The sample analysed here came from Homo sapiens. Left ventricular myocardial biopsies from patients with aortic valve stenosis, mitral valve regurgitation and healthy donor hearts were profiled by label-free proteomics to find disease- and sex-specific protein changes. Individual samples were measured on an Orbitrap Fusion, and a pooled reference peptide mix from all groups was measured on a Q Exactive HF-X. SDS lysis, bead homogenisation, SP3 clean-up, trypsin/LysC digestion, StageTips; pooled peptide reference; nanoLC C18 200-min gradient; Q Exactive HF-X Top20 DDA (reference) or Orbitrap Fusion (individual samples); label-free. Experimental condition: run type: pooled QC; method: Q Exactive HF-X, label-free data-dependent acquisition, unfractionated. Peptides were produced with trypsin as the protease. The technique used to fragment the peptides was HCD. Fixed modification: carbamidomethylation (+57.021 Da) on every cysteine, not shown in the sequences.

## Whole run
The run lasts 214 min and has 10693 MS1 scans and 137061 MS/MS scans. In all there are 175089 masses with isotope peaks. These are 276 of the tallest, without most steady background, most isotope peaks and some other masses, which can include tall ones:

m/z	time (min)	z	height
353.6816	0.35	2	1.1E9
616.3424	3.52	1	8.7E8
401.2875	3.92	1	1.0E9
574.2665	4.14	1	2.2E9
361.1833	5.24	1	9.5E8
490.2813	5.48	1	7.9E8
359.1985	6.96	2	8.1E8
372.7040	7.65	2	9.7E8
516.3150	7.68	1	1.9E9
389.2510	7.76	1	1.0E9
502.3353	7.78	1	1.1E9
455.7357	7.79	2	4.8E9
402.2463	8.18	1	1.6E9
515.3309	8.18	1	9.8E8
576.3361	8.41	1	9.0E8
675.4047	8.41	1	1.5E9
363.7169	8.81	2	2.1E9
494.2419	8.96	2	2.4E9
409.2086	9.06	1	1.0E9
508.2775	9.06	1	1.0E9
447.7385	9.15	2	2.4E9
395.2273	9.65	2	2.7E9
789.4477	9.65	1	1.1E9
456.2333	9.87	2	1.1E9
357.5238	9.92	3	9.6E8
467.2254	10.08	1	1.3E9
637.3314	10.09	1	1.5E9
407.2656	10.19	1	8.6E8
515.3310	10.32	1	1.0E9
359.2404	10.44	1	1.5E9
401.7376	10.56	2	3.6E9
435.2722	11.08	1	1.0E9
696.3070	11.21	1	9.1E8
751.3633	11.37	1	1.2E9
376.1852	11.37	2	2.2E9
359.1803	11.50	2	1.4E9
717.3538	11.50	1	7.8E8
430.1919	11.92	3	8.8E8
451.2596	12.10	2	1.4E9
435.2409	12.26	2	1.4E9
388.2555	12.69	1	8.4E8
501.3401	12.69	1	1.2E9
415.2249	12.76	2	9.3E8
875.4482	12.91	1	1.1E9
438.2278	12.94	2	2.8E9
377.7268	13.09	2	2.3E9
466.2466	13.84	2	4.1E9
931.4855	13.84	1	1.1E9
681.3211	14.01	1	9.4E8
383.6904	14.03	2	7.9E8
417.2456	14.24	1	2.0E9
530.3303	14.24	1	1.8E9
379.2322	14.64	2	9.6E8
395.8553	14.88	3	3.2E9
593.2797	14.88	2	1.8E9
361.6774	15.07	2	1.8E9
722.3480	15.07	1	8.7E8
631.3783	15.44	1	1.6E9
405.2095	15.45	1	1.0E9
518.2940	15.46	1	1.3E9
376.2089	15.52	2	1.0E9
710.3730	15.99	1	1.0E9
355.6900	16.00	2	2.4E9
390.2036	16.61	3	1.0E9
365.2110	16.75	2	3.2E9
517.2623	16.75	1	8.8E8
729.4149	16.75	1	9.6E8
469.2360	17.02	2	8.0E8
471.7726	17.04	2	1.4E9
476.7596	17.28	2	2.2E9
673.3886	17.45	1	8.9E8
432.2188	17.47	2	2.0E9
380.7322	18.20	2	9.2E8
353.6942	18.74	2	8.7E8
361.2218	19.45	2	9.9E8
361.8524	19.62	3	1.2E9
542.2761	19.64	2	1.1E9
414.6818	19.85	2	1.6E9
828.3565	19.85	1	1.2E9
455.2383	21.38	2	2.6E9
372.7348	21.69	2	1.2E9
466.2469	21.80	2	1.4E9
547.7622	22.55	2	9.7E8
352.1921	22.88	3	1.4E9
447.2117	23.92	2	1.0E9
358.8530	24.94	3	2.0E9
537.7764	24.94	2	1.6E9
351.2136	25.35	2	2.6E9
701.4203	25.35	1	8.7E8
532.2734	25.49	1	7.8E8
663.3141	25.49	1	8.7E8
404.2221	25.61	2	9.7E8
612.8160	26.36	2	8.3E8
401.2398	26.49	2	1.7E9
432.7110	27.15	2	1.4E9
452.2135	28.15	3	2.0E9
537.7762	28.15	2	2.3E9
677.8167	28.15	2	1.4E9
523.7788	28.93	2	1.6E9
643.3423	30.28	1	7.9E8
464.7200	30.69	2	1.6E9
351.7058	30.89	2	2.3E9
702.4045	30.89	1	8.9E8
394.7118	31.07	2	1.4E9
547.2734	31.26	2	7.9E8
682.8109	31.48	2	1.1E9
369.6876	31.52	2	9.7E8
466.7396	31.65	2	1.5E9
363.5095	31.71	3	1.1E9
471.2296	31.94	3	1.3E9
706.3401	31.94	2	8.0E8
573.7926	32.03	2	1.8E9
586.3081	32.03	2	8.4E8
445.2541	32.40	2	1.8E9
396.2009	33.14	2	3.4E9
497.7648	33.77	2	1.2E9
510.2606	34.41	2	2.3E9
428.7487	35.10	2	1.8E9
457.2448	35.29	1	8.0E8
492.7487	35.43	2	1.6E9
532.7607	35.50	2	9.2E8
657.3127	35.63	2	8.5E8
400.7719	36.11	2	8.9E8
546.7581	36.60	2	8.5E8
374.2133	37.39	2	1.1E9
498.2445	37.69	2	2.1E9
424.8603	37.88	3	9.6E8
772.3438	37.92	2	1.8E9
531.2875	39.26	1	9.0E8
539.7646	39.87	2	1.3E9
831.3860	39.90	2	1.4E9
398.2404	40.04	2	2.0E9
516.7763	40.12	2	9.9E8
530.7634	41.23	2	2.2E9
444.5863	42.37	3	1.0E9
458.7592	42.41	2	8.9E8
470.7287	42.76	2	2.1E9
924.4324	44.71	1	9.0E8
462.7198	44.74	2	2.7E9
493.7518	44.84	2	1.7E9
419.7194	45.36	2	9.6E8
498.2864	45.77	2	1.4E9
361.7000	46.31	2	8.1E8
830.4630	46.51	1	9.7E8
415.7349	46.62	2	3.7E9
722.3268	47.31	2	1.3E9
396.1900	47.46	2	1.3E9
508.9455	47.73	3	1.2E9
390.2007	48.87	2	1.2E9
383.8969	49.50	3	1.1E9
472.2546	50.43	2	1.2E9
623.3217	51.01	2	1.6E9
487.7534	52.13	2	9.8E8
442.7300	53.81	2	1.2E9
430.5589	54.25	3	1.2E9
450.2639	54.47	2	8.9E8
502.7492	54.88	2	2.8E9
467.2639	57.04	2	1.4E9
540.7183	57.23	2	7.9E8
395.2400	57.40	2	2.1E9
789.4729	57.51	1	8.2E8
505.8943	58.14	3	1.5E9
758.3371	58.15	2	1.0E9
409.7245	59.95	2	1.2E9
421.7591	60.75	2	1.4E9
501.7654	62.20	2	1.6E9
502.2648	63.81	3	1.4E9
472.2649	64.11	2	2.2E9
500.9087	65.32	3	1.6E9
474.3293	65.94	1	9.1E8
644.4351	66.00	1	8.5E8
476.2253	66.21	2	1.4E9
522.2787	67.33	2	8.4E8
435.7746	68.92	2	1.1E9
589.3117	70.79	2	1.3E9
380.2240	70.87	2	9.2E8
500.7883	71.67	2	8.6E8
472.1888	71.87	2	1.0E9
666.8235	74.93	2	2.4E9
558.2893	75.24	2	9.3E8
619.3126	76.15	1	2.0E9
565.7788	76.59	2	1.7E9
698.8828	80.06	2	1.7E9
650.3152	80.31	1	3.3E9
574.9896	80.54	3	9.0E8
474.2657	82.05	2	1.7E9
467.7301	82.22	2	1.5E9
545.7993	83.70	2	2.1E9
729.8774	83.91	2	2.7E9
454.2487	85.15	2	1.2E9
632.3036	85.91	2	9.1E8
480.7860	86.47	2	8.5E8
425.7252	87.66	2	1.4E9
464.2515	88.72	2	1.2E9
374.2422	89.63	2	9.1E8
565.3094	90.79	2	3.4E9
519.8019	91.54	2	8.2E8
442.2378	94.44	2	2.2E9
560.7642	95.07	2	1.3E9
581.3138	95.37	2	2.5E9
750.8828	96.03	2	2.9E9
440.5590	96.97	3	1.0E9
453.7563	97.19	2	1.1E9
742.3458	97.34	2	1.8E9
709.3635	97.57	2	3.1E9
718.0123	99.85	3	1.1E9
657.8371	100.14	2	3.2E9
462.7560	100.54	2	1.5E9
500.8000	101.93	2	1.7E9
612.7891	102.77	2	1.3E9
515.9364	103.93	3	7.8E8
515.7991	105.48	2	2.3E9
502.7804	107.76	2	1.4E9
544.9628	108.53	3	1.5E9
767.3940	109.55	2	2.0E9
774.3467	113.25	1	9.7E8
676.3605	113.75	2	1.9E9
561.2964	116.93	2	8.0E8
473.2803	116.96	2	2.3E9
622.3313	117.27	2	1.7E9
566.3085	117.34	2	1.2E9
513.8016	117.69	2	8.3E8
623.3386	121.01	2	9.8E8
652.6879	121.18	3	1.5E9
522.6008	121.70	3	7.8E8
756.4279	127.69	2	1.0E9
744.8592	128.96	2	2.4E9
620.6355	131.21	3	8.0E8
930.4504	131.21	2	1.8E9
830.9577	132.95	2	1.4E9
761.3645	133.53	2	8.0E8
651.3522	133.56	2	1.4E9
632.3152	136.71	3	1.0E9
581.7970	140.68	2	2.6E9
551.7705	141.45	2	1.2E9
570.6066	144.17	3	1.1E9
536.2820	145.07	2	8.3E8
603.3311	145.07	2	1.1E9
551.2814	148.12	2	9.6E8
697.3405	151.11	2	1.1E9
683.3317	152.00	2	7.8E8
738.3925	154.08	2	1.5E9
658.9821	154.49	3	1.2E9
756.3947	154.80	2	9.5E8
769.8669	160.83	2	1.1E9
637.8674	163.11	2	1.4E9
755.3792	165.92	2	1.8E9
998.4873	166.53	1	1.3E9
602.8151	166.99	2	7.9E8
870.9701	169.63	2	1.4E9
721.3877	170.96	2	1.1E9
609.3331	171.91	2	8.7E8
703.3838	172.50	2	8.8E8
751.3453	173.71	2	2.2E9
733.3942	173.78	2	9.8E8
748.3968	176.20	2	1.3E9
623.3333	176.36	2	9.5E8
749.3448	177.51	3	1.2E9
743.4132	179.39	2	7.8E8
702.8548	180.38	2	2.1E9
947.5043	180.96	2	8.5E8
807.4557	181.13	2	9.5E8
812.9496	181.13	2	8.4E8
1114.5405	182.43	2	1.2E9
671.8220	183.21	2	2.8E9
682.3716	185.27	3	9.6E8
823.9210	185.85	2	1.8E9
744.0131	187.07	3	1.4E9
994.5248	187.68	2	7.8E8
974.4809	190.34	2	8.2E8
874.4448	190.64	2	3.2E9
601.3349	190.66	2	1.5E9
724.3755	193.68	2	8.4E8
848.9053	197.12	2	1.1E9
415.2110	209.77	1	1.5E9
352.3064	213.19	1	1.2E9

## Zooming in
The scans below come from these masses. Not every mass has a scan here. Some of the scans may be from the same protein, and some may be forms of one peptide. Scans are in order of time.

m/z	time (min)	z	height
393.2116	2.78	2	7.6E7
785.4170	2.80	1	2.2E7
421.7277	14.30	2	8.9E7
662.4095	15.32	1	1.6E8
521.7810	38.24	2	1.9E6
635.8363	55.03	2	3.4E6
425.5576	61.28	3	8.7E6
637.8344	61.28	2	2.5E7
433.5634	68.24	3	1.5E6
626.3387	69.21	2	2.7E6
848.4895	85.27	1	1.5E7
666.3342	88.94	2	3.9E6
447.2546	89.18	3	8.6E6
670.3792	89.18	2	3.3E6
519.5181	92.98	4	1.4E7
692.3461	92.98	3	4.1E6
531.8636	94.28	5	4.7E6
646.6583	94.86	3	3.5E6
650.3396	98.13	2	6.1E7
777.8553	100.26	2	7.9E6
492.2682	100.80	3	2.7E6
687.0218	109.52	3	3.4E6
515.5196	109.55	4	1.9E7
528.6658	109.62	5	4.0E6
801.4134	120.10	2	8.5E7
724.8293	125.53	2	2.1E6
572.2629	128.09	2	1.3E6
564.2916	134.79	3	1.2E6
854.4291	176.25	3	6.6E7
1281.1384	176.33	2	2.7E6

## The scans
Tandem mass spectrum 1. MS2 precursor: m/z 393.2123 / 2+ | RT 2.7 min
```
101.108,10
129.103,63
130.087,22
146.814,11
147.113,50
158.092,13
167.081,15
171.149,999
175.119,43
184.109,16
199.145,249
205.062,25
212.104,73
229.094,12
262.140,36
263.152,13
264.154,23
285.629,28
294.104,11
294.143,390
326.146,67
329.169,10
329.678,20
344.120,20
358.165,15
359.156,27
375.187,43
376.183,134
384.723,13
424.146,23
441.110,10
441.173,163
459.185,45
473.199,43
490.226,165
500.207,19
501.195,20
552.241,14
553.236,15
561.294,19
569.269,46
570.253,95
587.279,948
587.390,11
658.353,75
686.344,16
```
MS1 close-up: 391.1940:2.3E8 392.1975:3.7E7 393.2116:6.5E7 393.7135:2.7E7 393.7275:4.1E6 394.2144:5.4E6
Ions assigned:
171.15  a2
587.28  y5
294.14  y5 2+
199.15  b2
490.23  y4
441.17  int(PNND)
376.18  y3
570.25  y5-NH3
212.10  int(PN)
326.15  int(PNN)
129.10  y1-H2O
147.11  y1
569.27  y5-H2O
473.20  y4-NH3
262.14  y2
285.63  y5-NH3 2+
359.16  y3-NH3
130.09  y1-NH3
344.12  int(NND)
686.34  y6
184.11  int(PN-CO)
229.09  int(NN)
101.11  imm. K
ID: VVPNNDK (99%)
Protein: Filamin-C (FLNC, Q14315)

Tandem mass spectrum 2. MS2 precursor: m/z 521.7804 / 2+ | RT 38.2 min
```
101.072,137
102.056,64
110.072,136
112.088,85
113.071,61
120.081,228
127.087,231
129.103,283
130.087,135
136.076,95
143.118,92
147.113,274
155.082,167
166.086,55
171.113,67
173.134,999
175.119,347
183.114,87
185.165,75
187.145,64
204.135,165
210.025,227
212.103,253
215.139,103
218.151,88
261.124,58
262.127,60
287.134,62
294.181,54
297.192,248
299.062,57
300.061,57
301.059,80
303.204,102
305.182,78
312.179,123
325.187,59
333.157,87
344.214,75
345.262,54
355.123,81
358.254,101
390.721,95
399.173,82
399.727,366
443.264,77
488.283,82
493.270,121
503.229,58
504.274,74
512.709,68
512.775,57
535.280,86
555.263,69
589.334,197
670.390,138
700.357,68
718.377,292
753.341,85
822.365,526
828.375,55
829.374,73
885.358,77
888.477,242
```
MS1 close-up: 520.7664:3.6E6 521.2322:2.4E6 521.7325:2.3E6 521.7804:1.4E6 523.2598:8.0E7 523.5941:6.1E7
Ions assigned:
718.38  y7
129.10  y1-H2O
147.11  y1
212.10  b3
297.19  a4
888.48  y9
127.09  a2
589.33  y6
155.08  b2
204.14  y2
101.07  imm. Q
130.09  y1-NH3
493.27  y10 2+
303.20  y3
488.28  y5
700.36  y7-H2O
102.06  imm. E
287.13  int(TGQ)
325.19  b4
512.78  precursor-H2O 2+
ID: GPGLETGQVGK (99%)
Protein: Filamin-C (FLNC, Q14315)

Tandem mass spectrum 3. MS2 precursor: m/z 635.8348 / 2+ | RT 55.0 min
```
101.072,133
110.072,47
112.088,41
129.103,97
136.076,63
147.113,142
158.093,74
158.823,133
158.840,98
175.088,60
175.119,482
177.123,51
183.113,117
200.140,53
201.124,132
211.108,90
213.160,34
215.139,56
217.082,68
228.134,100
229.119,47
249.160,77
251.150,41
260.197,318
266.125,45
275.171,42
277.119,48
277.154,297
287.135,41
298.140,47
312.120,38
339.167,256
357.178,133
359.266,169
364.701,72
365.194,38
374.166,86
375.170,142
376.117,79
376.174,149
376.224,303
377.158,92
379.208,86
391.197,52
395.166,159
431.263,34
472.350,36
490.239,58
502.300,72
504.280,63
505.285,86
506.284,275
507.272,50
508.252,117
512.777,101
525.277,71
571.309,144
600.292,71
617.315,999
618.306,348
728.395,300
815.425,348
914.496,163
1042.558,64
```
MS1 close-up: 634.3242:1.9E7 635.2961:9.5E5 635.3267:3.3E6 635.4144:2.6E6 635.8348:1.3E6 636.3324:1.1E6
Ions assigned:
815.43  y8
728.40  y7
339.17  b3-H2O
914.50  y9
571.31  y11 2+
147.11  y1
357.18  b3
101.07  imm. Q
201.12  a2
512.78  y10-H2O 2+
228.13  int(AGV)
129.10  y1-H2O
211.11  b2-H2O
364.70  y7 2+
502.30  y5
1042.56  y10
229.12  b2
298.14  int(PEA)
275.17  y2
431.26  y4
ID: EVQVSPEAGVQK (99%)
Protein: Filamin-C (FLNC, Q14315)

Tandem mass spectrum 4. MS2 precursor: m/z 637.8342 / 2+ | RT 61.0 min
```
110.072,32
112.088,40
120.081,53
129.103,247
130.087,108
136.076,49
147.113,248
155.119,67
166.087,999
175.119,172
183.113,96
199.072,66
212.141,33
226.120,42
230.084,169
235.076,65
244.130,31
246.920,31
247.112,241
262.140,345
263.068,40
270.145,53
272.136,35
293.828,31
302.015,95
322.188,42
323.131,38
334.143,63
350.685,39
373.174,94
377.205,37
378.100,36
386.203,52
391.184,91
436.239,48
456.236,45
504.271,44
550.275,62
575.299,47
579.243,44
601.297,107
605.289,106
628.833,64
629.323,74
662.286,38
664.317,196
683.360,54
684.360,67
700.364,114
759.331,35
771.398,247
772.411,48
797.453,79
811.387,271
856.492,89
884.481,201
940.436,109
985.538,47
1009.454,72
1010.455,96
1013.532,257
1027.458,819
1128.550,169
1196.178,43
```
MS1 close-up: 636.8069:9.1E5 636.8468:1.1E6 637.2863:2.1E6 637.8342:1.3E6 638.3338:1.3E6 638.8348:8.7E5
Ions assigned:
262.14  y2
1013.53  b9
147.11  y1
129.10  y1-H2O
771.40  b7
884.48  b8
1128.55  b10
700.36  b6
130.09  y1-NH3
601.30  b5
373.17  y3-H2O
391.18  y3
856.49  a8
629.32  precursor-NH3 2+
628.83  precursor-H2O 2+
386.20  b7 2+
985.54  y9-H2O
575.30  y5
504.27  y4
112.09  imm. R-NH3
350.69  b6 2+
377.21  b7-H2O 2+
272.14  b2
244.13  y2-H2O
ID: RDTVEVALEDK (99%)
Protein: Filamin-C (FLNC, Q14315)

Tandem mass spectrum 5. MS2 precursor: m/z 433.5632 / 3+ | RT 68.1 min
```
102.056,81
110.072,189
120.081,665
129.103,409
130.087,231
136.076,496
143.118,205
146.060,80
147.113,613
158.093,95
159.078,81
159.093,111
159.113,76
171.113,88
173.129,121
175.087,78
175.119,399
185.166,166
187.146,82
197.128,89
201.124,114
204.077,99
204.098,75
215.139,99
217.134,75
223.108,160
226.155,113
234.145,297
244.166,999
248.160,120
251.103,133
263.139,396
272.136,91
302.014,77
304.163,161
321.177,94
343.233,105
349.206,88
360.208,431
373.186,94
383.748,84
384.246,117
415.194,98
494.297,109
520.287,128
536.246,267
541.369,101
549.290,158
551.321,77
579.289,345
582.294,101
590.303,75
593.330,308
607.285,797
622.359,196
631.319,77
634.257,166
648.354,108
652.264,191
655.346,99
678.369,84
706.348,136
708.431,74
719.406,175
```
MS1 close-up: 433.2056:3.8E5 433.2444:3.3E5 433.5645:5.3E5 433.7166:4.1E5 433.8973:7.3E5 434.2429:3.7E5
Ions assigned:
244.17  y2
607.29  b5
147.11  y1
136.08  imm. Y
129.10  y1-H2O
579.29  a5
593.33  y5
536.25  b4
130.09  y1-NH3
706.35  b6
226.16  y2-H2O
343.23  y3
373.19  b3
272.14  b2
ID: DRTYAVSYVPK (99%)
Protein: Filamin-C (FLNC, Q14315)

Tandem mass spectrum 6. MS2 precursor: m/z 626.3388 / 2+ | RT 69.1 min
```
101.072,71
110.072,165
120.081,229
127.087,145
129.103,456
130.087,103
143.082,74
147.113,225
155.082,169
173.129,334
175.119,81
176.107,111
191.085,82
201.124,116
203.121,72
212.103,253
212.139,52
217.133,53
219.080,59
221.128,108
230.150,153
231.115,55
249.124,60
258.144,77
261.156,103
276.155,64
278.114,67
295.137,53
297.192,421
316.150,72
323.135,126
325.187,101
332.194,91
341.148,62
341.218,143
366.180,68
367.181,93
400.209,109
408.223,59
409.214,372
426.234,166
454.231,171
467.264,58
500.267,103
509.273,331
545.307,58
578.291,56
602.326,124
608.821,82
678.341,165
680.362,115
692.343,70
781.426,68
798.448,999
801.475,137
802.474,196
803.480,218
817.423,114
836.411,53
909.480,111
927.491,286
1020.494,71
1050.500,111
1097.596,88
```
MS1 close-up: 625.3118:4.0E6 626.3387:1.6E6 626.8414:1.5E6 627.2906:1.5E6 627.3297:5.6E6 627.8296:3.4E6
Ions assigned:
798.45  y8
129.10  y1-H2O
297.19  a4
927.49  y9
212.10  b3
147.11  y1
454.23  b5
155.08  b2
426.23  a5
127.09  a2
602.33  y6
909.48  y9-H2O
130.09  y1-NH3
261.16  y2
325.19  b4
332.19  y3
1097.60  y11
781.43  y8-NH3
467.26  int(PVGNV)
545.31  y5
ID: GPGLEPVGNVANK (99%)
Protein: Filamin-C (FLNC, Q14315)

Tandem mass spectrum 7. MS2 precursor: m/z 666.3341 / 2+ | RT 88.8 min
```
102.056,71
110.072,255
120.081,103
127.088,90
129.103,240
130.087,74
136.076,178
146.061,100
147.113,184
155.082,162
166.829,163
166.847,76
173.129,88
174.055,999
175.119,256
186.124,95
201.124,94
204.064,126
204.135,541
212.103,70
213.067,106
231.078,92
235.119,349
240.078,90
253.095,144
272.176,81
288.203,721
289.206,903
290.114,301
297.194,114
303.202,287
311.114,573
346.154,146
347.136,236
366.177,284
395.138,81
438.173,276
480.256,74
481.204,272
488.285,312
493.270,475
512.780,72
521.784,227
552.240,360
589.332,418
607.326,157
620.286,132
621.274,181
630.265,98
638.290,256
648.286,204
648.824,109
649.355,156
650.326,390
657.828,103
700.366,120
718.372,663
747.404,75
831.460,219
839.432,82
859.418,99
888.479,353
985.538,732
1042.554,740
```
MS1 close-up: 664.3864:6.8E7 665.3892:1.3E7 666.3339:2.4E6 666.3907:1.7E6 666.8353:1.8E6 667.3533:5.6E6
Compared with scan 2, the neutral mass is about 289.11 Da heavier. Shared peaks include scan 2's y1, y2, y3, y5, y6, y7, y9 and y10 2+.
Ions assigned:
1042.55  y11
985.54  y10
718.37  y7
204.14  y2
493.27  y10 2+
589.33  y6
888.48  y9
488.29  y5
290.11  b2
303.20  y3
129.10  y1-H2O
347.14  b3
521.78  y11 2+
831.46  y8
147.11  y1
700.37  y7-H2O
186.12  y2-H2O
130.09  y1-NH3
512.78  y11-H2O 2+
102.06  imm. E
212.10  int(GPG)
ID: AW[Dioxidation]GPGLETGQVGK (90%)
Protein: Filamin-C (FLNC, Q14315)

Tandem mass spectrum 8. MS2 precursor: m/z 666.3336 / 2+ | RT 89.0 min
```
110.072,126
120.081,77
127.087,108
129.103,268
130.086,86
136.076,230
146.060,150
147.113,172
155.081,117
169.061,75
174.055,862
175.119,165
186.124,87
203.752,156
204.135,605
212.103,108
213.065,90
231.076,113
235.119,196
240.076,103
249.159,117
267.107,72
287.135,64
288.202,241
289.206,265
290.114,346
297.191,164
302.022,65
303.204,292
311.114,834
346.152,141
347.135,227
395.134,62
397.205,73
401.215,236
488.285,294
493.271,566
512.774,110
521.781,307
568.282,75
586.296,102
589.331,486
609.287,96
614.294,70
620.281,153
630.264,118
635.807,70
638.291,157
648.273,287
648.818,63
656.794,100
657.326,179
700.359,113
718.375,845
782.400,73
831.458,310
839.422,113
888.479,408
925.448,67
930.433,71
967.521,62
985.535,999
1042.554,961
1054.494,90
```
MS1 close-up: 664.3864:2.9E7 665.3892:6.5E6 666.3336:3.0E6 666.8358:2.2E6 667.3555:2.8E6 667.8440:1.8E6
Same precursor as scan 7 and at about the same time. The peaks in common include that scan's y6, y7, y8, y9, y10, y10 2+, y11 and y11 2+.
Ions assigned:
985.54  y10
1042.55  y11
718.38  y7
204.14  y2
493.27  y10 2+
589.33  y6
888.48  y9
290.11  b2
831.46  y8
521.78  y11 2+
488.29  y5
303.20  y3
129.10  y1-H2O
347.14  b3
657.33  precursor-H2O 2+
147.11  y1
155.08  int(GP)
700.36  y7-H2O
512.77  y11-H2O 2+
212.10  int(GPG)
127.09  int(GP-CO)
586.30  a6
186.12  y2-H2O
130.09  y1-NH3
614.29  b6
287.14  int(TGQ)
967.52  y10-H2O
ID: AW[Dioxidation]GPGLETGQVGK (90%)
Protein: Filamin-C (FLNC, Q14315)

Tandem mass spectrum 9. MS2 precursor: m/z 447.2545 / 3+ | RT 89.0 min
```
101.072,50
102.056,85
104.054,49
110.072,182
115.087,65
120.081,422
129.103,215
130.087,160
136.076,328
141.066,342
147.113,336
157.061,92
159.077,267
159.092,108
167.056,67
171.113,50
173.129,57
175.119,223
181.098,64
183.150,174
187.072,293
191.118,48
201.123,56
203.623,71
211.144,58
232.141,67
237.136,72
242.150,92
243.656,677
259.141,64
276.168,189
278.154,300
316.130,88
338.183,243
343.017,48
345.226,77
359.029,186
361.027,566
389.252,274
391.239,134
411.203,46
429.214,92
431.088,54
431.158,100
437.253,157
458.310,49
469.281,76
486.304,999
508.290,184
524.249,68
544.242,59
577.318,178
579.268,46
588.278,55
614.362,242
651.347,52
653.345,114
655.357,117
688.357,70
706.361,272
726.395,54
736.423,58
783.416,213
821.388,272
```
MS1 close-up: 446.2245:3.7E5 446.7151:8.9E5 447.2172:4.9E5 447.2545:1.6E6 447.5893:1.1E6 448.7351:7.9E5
Ions assigned:
486.30  y4
243.66  y4 2+
120.08  imm. F
389.25  y3
338.18  b3
614.36  y6
175.12  y1
783.42  b8
276.17  y2
508.29  b5
110.07  imm. H
183.15  int(PI-CO)
437.25  b4
655.36  b6
469.28  y4-NH3
237.14  int(VH)
259.14  y2-NH3
211.14  int(PI)
173.13  a2
201.12  b2
726.40  b7
171.11  int(VA)
ID: TVHVAFAGAPITR (99%)
Protein: Filamin-C (FLNC, Q14315)

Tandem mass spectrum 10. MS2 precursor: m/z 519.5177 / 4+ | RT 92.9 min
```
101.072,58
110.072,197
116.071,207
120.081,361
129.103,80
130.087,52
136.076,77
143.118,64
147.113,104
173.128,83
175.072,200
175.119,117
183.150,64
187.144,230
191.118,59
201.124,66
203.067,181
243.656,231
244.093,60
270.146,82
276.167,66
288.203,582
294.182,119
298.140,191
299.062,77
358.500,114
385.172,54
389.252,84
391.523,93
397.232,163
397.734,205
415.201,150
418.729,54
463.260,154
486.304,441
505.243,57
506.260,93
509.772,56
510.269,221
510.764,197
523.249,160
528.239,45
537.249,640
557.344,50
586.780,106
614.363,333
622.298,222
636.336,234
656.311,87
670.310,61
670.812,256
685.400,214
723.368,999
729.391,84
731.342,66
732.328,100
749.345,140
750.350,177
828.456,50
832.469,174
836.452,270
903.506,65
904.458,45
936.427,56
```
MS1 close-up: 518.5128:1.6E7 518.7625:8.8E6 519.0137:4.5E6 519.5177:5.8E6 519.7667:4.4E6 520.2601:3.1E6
Compared with scan 9, this peptide measures about 735.30 Da heavier. Recurring here: scan 9's y1, y2, y3, y4, y4 2+ and y6. Shifted by that mass: scan 9's b2 to 936.43 (b9 here).
Ions assigned:
537.25  b10 2+
486.30  y4
120.08  imm. F
614.36  y6
243.66  y4 2+
622.30  b12 2+
685.40  y7
110.07  imm. H
832.47  y8
415.20  b12 3+
175.12  y1
358.50  b10 3+
586.78  b11 2+
391.52  b11 3+
389.25  y3
276.17  y2
903.51  y9
936.43  b9
557.34  y5
528.24  b10-H2O 2+
ID: PAM[Oxidation]EGPHTVHVAFAGAPITR (70%); else P[Oxidation]AMEGPHTVHVAFAGAPITR (15%); else PAMEGP[Oxidation]HTVHVAFAGAPITR (10%)
Positional isomers that this scan does not fully resolve.
Protein: Filamin-C (FLNC, Q14315)

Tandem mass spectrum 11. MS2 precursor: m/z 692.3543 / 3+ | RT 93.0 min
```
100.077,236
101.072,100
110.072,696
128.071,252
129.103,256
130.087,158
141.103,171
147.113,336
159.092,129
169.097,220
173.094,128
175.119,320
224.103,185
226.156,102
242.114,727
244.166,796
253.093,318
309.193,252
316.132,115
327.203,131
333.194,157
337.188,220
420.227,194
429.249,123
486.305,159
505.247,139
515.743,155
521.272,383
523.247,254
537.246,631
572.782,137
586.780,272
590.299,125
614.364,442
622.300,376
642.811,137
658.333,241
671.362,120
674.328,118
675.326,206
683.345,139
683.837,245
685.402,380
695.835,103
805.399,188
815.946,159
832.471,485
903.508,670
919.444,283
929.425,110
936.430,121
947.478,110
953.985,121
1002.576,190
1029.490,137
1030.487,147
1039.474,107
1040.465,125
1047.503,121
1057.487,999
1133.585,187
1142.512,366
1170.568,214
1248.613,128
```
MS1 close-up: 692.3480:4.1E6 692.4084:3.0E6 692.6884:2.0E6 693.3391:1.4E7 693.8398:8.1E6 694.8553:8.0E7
Compared with scan 9, the neutral mass is about 735.30 Da heavier. Shared peaks include scan 9's y1, y4 and y6. Moved by the same mass: that scan's b2 to 936.43 (b9 here).
Ions assigned:
110.07  imm. H
903.51  y9
537.25  b10 2+
832.47  y8
614.36  y6
685.40  y7
622.30  b12 2+
175.12  y1
586.78  b11 2+
169.10  b2
1002.58  y10
141.10  a2
486.31  y4
815.95  y16 2+
936.43  b9
953.99  y18 2+
671.36  int(PHTVHV)
316.13  b3
695.84  b13 2+
ID: PAM[Oxidation]EGPHTVHVAFAGAPITR (99%)
Protein: Filamin-C (FLNC, Q14315)

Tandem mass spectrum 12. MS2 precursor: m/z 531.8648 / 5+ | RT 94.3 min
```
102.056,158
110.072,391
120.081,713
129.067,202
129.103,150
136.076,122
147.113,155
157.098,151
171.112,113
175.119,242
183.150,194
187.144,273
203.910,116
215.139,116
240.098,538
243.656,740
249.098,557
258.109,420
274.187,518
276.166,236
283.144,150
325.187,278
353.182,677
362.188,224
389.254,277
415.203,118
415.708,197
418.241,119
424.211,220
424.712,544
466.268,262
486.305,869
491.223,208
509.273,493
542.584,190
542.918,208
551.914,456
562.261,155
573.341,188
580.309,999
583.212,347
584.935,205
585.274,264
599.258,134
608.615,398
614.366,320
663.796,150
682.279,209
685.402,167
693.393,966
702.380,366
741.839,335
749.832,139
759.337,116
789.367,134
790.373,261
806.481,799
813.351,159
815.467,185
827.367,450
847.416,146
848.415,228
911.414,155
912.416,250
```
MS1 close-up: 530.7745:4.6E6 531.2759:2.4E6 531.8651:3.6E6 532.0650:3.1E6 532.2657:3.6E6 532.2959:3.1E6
Against scan 11, the neutral mass is about 580.25 Da heavier. Shared peaks include scan 11's y1, y4, y6 and y7. Moved by the same mass, divided by the ion's charge: scan 11's b10 2+ to 827.37 (b14 2+ here), b12 2+ to 912.42 (b16 2+ here).
Ions assigned:
486.31  y4
243.66  y4 2+
120.08  imm. F
551.91  b14 3+
827.37  b14 2+
608.62  b16 3+
110.07  imm. H
614.37  y6
389.25  y3
585.27  b15 3+ isotope
912.42  b16 2+
175.12  y1
276.17  y2
584.94  b15 3+
685.40  y7
102.06  imm. E
749.83  b13-H2O 2+
136.08  imm. Y
ID: CTYRPAM[Oxidation]EGPHTVHVAFAGAPITR (90%)
Protein: Filamin-C (FLNC, Q14315)

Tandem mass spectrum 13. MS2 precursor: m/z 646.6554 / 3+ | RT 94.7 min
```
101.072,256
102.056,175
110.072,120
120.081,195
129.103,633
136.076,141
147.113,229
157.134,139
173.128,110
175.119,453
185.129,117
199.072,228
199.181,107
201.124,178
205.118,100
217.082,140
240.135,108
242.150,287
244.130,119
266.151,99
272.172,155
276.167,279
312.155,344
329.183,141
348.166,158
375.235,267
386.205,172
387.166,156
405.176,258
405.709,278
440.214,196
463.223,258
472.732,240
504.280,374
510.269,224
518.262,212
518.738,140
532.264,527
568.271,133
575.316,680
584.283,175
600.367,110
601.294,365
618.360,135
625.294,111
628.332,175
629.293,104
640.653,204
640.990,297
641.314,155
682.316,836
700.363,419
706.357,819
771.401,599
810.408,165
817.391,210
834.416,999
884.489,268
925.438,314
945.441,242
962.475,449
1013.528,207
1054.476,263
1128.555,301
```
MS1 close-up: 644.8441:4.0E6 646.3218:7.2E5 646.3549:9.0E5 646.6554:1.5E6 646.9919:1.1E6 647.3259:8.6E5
Relative to scan 4, the neutral mass is about 663.29 Da heavier. Shared peaks include that scan's b5, b6, b7, b7 2+, b8, b9 and b10. Shifted by that mass: that scan's y1 to 810.41 (y7 here), y2 to 925.44 (y8 here), y3 to 1054.48 (y9 here).
Ions assigned:
682.32  y6
771.40  b7
175.12  y1
700.36  b6
601.29  b5
925.44  y8
1128.56  b10
640.99  precursor-H2O 3+ isotope
405.71  y7 2+
884.49  b8
1054.48  y9
463.22  y8 2+
510.27  y4
1013.53  b9
640.65  precursor-H2O 3+
120.08  imm. F
102.06  imm. E
584.28  y10 2+
386.21  b7 2+
810.41  y7
518.74  y9-H2O 2+
625.29  y5
ID: RDTVEVALEDKGDSTFR (99%)
Protein: Filamin-C (FLNC, Q14315)
Probable second peptide in the scan: ESLQQMAEVTR [z=2] - b2 217.08, y2 276.17, y3 375.24, y4 504.28, y5 575.32, y6 706.36, y7 834.42, y8 962.48

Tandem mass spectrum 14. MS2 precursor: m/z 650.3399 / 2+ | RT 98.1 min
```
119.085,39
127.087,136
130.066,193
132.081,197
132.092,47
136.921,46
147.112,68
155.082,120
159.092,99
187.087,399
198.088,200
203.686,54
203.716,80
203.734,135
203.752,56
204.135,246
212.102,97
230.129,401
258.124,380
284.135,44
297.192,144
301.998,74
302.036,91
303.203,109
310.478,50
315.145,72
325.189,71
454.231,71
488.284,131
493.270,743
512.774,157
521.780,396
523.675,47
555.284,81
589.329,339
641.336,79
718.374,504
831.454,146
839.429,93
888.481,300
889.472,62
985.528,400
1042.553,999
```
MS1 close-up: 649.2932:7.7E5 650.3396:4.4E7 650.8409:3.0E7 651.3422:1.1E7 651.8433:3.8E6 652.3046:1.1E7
Against scan 8, the neutral mass is about 31.99 Da lighter. Recurring here: scan 8's y6, y7, y8, y9, y10, y10 2+, y11 and y11 2+. Shifted by that mass: scan 8's b2 to 258.12, b3 to 315.15.
Ions assigned:
1042.55  y11
493.27  y10 2+
718.37  y7
230.13  a2
985.53  y10
521.78  y11 2+
258.12  b2
589.33  y6
888.48  y9
204.14  y2
512.77  y11-H2O 2+
831.45  y8
127.09  int(GP-CO)
488.28  y5
155.08  int(GP)
303.20  y3
159.09  imm. W
212.10  int(GPG)
641.34  precursor-H2O 2+
315.15  b3
325.19  int(GPGL)
147.11  y1
ID: AWGPGLETGQVGK (99%)
Protein: Filamin-C (FLNC, Q14315)

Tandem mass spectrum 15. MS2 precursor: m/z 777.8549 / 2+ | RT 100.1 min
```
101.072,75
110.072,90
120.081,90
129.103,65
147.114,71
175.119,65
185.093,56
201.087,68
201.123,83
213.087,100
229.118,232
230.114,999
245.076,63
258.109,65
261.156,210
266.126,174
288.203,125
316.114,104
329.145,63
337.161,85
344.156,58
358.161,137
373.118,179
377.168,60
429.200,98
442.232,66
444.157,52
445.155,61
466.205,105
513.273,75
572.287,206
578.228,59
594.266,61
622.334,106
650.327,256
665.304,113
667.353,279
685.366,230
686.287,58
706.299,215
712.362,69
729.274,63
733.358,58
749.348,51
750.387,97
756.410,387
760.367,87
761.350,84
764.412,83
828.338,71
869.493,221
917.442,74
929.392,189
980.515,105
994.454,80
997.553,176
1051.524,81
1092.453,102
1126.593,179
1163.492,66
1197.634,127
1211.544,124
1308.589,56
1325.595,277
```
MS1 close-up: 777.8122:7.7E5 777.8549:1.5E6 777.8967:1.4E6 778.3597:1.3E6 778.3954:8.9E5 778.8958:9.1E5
Ions assigned:
230.11  y2
1325.60  b12
1211.54  b11
213.09  y2-NH3
110.07  imm. H
120.08  imm. F
764.41  b7
1051.52  b10
344.16  y3
185.09  b2
ID: SPFPVHVSEACNPN (75%); else other (25%)
Protein: Filamin-C (FLNC, Q14315), if the peptide is right

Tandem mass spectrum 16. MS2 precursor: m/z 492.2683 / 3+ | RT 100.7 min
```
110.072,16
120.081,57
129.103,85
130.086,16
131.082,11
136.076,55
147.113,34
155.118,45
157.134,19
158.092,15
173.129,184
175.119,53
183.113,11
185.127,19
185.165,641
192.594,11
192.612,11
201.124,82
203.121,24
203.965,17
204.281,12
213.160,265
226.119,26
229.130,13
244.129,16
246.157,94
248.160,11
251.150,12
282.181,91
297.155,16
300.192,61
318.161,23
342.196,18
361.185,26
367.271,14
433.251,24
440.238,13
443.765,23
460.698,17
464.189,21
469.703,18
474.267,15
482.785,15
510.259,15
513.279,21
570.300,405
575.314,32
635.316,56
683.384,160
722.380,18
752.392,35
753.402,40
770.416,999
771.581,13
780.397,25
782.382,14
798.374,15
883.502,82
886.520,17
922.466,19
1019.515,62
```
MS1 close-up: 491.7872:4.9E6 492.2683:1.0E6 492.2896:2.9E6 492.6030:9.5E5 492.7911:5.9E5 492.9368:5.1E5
Ions assigned:
185.17  a2
213.16  b2
246.16  y2
1019.52  y9
300.19  a3
120.08  imm. F
175.12  y1
753.40  b7
575.31  y5
361.19  y3
922.47  y8
722.38  y6
510.26  y9 2+
158.09  y1-NH3
474.27  y4
229.13  y2-NH3
ID: IVDKPAEFTIDAR (99%)
Protein: Filamin-C (FLNC, Q14315)

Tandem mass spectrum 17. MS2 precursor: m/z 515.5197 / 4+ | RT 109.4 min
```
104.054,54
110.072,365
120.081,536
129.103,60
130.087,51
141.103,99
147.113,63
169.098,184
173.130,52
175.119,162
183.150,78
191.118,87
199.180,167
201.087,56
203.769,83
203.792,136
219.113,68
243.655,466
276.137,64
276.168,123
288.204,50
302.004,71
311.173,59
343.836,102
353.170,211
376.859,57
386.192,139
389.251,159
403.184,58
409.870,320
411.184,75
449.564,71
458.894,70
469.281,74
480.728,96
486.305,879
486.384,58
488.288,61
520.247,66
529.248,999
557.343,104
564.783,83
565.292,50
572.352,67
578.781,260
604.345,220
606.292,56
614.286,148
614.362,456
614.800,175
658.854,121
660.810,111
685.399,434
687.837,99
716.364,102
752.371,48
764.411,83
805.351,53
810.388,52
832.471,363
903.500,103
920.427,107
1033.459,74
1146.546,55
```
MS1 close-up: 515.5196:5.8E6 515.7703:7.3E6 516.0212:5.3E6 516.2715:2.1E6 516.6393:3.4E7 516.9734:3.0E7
Against scan 11, this peptide measures about 15.99 Da lighter. Shared peaks include that scan's b2, y1, y4, y6, y7, y8 and y9. Moved by the same mass, divided by the ion's charge: that scan's b9 to 920.43, b10 2+ to 529.25, b11 2+ to 578.78, b13 2+ to 687.84.
Ions assigned:
529.25  b10 2+
486.31  y4
120.08  imm. F
243.66  y4 2+
614.36  y6
685.40  y7
110.07  imm. H
832.47  y8
409.87  b12 3+
578.78  b11 2+
353.17  b10 3+
169.10  b2
175.12  y1
389.25  y3
386.19  b11 3+
276.17  y2
920.43  b9
557.34  y5
903.50  y9
687.84  b13 2+
141.10  a2
191.12  int(AF-CO)
411.18  b8 2+
469.28  y4-NH3
458.89  b13 3+
219.11  int(AF)
520.25  b10-H2O 2+
276.14  int(FAG)
104.05  imm. M
ID: PAMEGPHTVHVAFAGAPITR (99%)
Protein: Filamin-C (FLNC, Q14315)

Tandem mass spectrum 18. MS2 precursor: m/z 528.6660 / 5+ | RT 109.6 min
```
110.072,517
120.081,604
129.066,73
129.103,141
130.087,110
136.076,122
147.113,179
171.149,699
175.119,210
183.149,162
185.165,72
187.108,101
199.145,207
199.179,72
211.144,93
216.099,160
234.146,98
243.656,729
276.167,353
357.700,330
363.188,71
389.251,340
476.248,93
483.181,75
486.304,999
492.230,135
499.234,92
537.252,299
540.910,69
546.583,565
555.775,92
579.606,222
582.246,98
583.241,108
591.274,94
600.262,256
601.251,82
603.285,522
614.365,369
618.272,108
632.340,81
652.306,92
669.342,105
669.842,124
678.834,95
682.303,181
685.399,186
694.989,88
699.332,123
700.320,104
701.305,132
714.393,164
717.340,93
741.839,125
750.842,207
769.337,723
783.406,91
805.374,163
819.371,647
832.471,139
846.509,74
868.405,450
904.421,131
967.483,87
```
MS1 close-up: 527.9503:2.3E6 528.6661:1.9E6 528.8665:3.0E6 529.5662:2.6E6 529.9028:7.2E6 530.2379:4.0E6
Against scan 12, this peptide measures about 15.99 Da lighter. Shared peaks include that scan's y1, y2, y3, y4, y4 2+, y6 and y7. Shifted by that mass, divided by the ion's charge: that scan's b14 2+ to 819.37, b14 3+ to 546.58, b15 3+ to 579.61, b16 2+ to 904.42, b16 3+ to 603.29.
Ions assigned:
486.30  y4
243.66  y4 2+
819.37  b14 2+
120.08  imm. F
546.58  b14 3+
603.29  b16 3+
110.07  imm. H
614.37  y6
276.17  y2
389.25  y3
579.61  b15 3+
175.12  y1
750.84  b13 2+
685.40  y7
183.15  int(PI-CO)
832.47  y8
701.31  b12 2+
904.42  b16 2+
741.84  b13-H2O 2+
136.08  imm. Y
582.25  b10 2+
211.14  int(PI)
652.31  b17 3+
694.99  b19 3+
129.07  int(AG)
ID: CTYRPAMEGPHTVHVAFAGAPITR (99%)
Protein: Filamin-C (FLNC, Q14315)

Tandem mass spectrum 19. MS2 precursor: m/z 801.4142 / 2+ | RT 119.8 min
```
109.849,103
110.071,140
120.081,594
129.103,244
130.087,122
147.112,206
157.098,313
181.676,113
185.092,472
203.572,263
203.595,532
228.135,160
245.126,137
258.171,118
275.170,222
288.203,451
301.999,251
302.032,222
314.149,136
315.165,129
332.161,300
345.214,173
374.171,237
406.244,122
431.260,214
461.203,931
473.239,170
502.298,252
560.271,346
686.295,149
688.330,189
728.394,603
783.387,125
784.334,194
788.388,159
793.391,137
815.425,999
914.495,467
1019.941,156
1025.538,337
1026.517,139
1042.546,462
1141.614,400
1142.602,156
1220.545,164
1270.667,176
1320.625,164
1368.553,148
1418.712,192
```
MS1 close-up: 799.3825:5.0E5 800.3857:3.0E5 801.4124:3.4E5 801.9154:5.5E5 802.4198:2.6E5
Relative to scan 3, the neutral mass is about 331.16 Da heavier. Shared peaks include that scan's y1, y2, y4, y5, y7, y8, y9 and y10. Moved by the same mass: scan 3's b2 to 560.27 (b5 here), b3 to 688.33 (b6 here).
Ions assigned:
815.43  y8
461.20  b4
728.39  y7
120.08  imm. F
185.09  b2
914.50  y9
1042.55  y10
1141.61  y11
560.27  b5
157.10  a2
332.16  b3
502.30  y5
129.10  y1-H2O
374.17  int(PFE)
275.17  y2
431.26  y4
147.11  y1
688.33  b6
1270.67  y12
473.24  int(PFEV)
228.14  int(VQ)
314.15  b3-H2O
315.17  int(QVS)
130.09  y1-NH3
ID: SPFEVQVSPEAGVQK (99%)
Protein: Filamin-C (FLNC, Q14315)

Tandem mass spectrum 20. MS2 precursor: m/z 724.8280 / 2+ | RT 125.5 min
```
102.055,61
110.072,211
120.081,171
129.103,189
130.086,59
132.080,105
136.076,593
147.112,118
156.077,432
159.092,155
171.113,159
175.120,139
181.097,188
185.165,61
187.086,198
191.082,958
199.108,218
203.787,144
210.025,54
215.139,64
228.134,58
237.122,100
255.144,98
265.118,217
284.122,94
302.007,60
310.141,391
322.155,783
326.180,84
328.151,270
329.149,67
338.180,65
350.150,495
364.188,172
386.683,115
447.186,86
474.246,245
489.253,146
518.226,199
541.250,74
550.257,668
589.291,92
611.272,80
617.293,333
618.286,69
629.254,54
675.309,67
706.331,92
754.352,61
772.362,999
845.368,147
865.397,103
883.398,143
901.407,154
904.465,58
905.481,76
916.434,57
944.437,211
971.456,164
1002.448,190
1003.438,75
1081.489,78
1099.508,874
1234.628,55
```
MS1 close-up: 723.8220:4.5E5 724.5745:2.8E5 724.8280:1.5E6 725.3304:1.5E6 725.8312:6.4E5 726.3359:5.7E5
Ions assigned:
772.36  y7
1099.51  y10
322.16  a2
550.26  y10 2+
136.08  imm. Y
350.15  b2
156.08  y1
310.14  int(PTE-H2O)
617.29  int(PGEYAV)
328.15  int(PTE)
199.11  int(PT)
110.07  imm. H
518.23  int(PGEYA)
1002.45  y9
181.10  int(PT-H2O)
171.11  int(AV)
159.09  imm. W
901.41  y8
489.25  y4
883.40  y8-H2O
386.68  y7 2+
255.14  y2
284.12  int(EPG)
447.19  int(PGEY)
326.18  y3
1081.49  y10-H2O
541.25  y10-H2O 2+
618.29  y5
675.31  y6
329.15  y6-H2O 2+
102.06  imm. E
754.35  y7-H2O
ID: YWPTEPGEYAVH (99%)
Protein: Filamin-C (FLNC, Q14315)

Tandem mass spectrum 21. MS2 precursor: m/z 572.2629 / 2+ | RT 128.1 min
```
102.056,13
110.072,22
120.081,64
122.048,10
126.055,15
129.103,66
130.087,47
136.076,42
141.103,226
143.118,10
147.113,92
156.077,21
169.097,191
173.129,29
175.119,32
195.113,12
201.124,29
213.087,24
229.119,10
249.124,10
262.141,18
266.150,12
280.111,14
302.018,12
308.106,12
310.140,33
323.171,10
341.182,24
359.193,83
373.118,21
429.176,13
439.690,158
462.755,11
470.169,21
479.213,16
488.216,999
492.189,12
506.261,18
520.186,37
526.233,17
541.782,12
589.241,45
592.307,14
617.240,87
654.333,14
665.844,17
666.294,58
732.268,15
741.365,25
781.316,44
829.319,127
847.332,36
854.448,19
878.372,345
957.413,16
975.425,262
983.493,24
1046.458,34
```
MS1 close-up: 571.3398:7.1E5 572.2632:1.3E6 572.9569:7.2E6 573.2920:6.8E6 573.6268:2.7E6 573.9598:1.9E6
Ions assigned:
488.22  y8 2+
878.37  y7
975.43  y8
141.10  a2
169.10  b2
439.69  y7 2+
147.11  y1
617.24  int(PPDCF)
359.19  y3
129.10  y1-H2O
120.08  imm. F
666.29  y5
130.09  y1-NH3
781.32  y6
520.19  int(PDCF)
1046.46  y9
310.14  int(PPD)
341.18  y3-H2O
213.09  int(PD)
470.17  int(PPDC)
373.12  int(PDC)
262.14  y2
506.26  y4
479.21  y8-H2O 2+
957.41  y8-H2O
732.27  int(PDCFPD)
280.11  int(CF-CO)
308.11  int(CF)
195.11  int(PP)
266.15  b3
ID: PAPPDCFPDK (99%)
Protein: Filamin-C (FLNC, Q14315)

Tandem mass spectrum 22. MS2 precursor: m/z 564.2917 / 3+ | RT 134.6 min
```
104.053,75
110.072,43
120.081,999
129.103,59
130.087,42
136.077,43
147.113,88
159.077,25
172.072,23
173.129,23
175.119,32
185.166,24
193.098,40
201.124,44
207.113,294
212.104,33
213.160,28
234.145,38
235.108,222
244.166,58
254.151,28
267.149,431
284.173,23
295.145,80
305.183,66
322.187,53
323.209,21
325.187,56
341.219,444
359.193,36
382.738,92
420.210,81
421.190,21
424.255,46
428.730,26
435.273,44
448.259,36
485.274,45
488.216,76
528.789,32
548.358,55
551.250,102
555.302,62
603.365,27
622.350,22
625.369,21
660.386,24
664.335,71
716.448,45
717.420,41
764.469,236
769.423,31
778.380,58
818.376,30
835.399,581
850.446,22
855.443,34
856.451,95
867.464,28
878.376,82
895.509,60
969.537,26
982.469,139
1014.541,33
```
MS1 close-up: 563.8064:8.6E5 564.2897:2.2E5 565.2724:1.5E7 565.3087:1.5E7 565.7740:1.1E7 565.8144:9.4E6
Against scan 21, the neutral mass is about 547.34 Da heavier. Recurring here: that scan's y1, y3, y7 and y8 2+. Moved by the same mass: scan 21's b2 to 716.45 (b7 here).
Ions assigned:
120.08  imm. F
147.11  y1
878.38  y7
488.22  y8 2+
129.10  y1-H2O
548.36  b5
322.19  b3
716.45  b7
435.27  b4
110.07  imm. H
130.09  y1-NH3
359.19  y3
323.21  b6 2+
ID: IAHILPAPPDCFPDK (90%)
Protein: Filamin-C (FLNC, Q14315)

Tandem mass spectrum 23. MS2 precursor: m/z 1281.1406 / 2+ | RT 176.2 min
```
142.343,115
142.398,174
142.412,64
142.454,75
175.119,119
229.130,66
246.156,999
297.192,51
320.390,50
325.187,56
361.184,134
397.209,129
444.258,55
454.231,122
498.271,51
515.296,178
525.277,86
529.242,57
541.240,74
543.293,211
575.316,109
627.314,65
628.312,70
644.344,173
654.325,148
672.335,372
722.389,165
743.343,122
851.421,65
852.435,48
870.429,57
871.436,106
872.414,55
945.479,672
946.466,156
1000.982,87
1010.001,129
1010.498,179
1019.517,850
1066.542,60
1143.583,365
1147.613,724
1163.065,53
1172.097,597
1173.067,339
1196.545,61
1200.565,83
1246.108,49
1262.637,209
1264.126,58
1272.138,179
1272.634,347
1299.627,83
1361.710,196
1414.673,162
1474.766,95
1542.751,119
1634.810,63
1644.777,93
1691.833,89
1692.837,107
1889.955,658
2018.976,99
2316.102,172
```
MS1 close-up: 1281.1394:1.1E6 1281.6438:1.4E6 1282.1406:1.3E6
Against scan 16, the neutral mass is about 1086.48 Da heavier. Recurring here: scan 16's y1, y2, y3, y5, y6 and y9. Moved by the same mass: that scan's b2 to 1299.63 (b13 here).
Ions assigned:
246.16  y2
1019.52  y9
1147.61  y10
945.48  y17 2+
1889.96  y17
1172.10  y22 2+
672.34  b7
1143.58  y21 2+
1272.63  precursor-NH3 2+
543.29  b6
1262.64  y11
1361.71  y12
1010.50  y18 2+ isotope
1272.14  precursor-H2O 2+
515.30  a6
644.34  a7
2316.10  b22
722.39  y6
1414.67  b14
654.33  b7-H2O
361.18  y3
397.21  int(PGLE)
1010.00  y18 2+
175.12  y1
1542.75  b15
575.32  y5
1692.84  b17-H2O
2018.98  y18
1474.77  y13
1691.83  y15
1000.98  y18-H2O 2+
525.28  b6-H2O
1200.57  b12
1299.63  b13
628.31  int(PTGCIV)
229.13  y2-NH3
851.42  y7
1634.81  y14
1066.54  y19 2+
870.43  b9
529.24  int(PTGCI)
325.19  int(GPGL)
1163.07  y22-H2O 2+
297.19  int(KPA)
852.44  b9-H2O
ID: AFGPGLEPTGCIVDKPAEFTIDAR (99%)
Protein: Filamin-C (FLNC, Q14315)

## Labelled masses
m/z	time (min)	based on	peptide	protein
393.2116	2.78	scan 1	VVPNNDK	FLNC
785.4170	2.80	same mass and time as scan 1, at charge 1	VVPNNDK	FLNC
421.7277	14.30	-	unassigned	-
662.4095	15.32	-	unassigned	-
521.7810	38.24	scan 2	GPGLETGQVGK	FLNC
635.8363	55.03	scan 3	EVQVSPEAGVQK	FLNC
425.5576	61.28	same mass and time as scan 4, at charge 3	RDTVEVALEDK	FLNC
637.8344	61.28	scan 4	RDTVEVALEDK	FLNC
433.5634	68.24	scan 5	DRTYAVSYVPK	FLNC
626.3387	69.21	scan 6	GPGLEPVGNVANK	FLNC
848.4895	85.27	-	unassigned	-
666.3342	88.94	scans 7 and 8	AW[Dioxidation]GPGLETGQVGK	FLNC
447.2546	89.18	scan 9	TVHVAFAGAPITR	FLNC
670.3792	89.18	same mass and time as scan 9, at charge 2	TVHVAFAGAPITR	FLNC
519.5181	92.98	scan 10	PAM[Oxidation]EGPHTVHVAFAGAPITR (site uncertain)	FLNC
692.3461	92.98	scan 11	PAM[Oxidation]EGPHTVHVAFAGAPITR	FLNC
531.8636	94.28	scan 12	CTYRPAM[Oxidation]EGPHTVHVAFAGAPITR	FLNC
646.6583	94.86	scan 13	RDTVEVALEDKGDSTFR	FLNC
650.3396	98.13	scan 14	AWGPGLETGQVGK	FLNC
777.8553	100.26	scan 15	SPFPVHVSEACNPN (uncertain)	FLNC, if the peptide is right
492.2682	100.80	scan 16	IVDKPAEFTIDAR	FLNC
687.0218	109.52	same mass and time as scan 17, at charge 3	PAMEGPHTVHVAFAGAPITR	FLNC
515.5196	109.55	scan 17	PAMEGPHTVHVAFAGAPITR	FLNC
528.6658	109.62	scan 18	CTYRPAMEGPHTVHVAFAGAPITR	FLNC
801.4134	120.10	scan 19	SPFEVQVSPEAGVQK	FLNC
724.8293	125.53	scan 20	YWPTEPGEYAVH	FLNC
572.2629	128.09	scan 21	PAPPDCFPDK	FLNC
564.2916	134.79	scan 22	IAHILPAPPDCFPDK	FLNC
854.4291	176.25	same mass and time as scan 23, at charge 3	AFGPGLEPTGCIVDKPAEFTIDAR	FLNC
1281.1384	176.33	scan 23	AFGPGLEPTGCIVDKPAEFTIDAR	FLNC

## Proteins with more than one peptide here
- Scans 1, 2, 3, 4, 5, 6, 7, 8, 9, 10, 11, 12, 13, 14, 16, 17, 18, 19, 20, 21, 22 and 23: 17 peptides of Filamin-C (FLNC, Q14315). These scans cover residues 326-343, 382-394, 421-461, 559-573, 576-588, 630-641, 655-669 and 672-695 of its 2725 residues. Scan 15 may belong here too.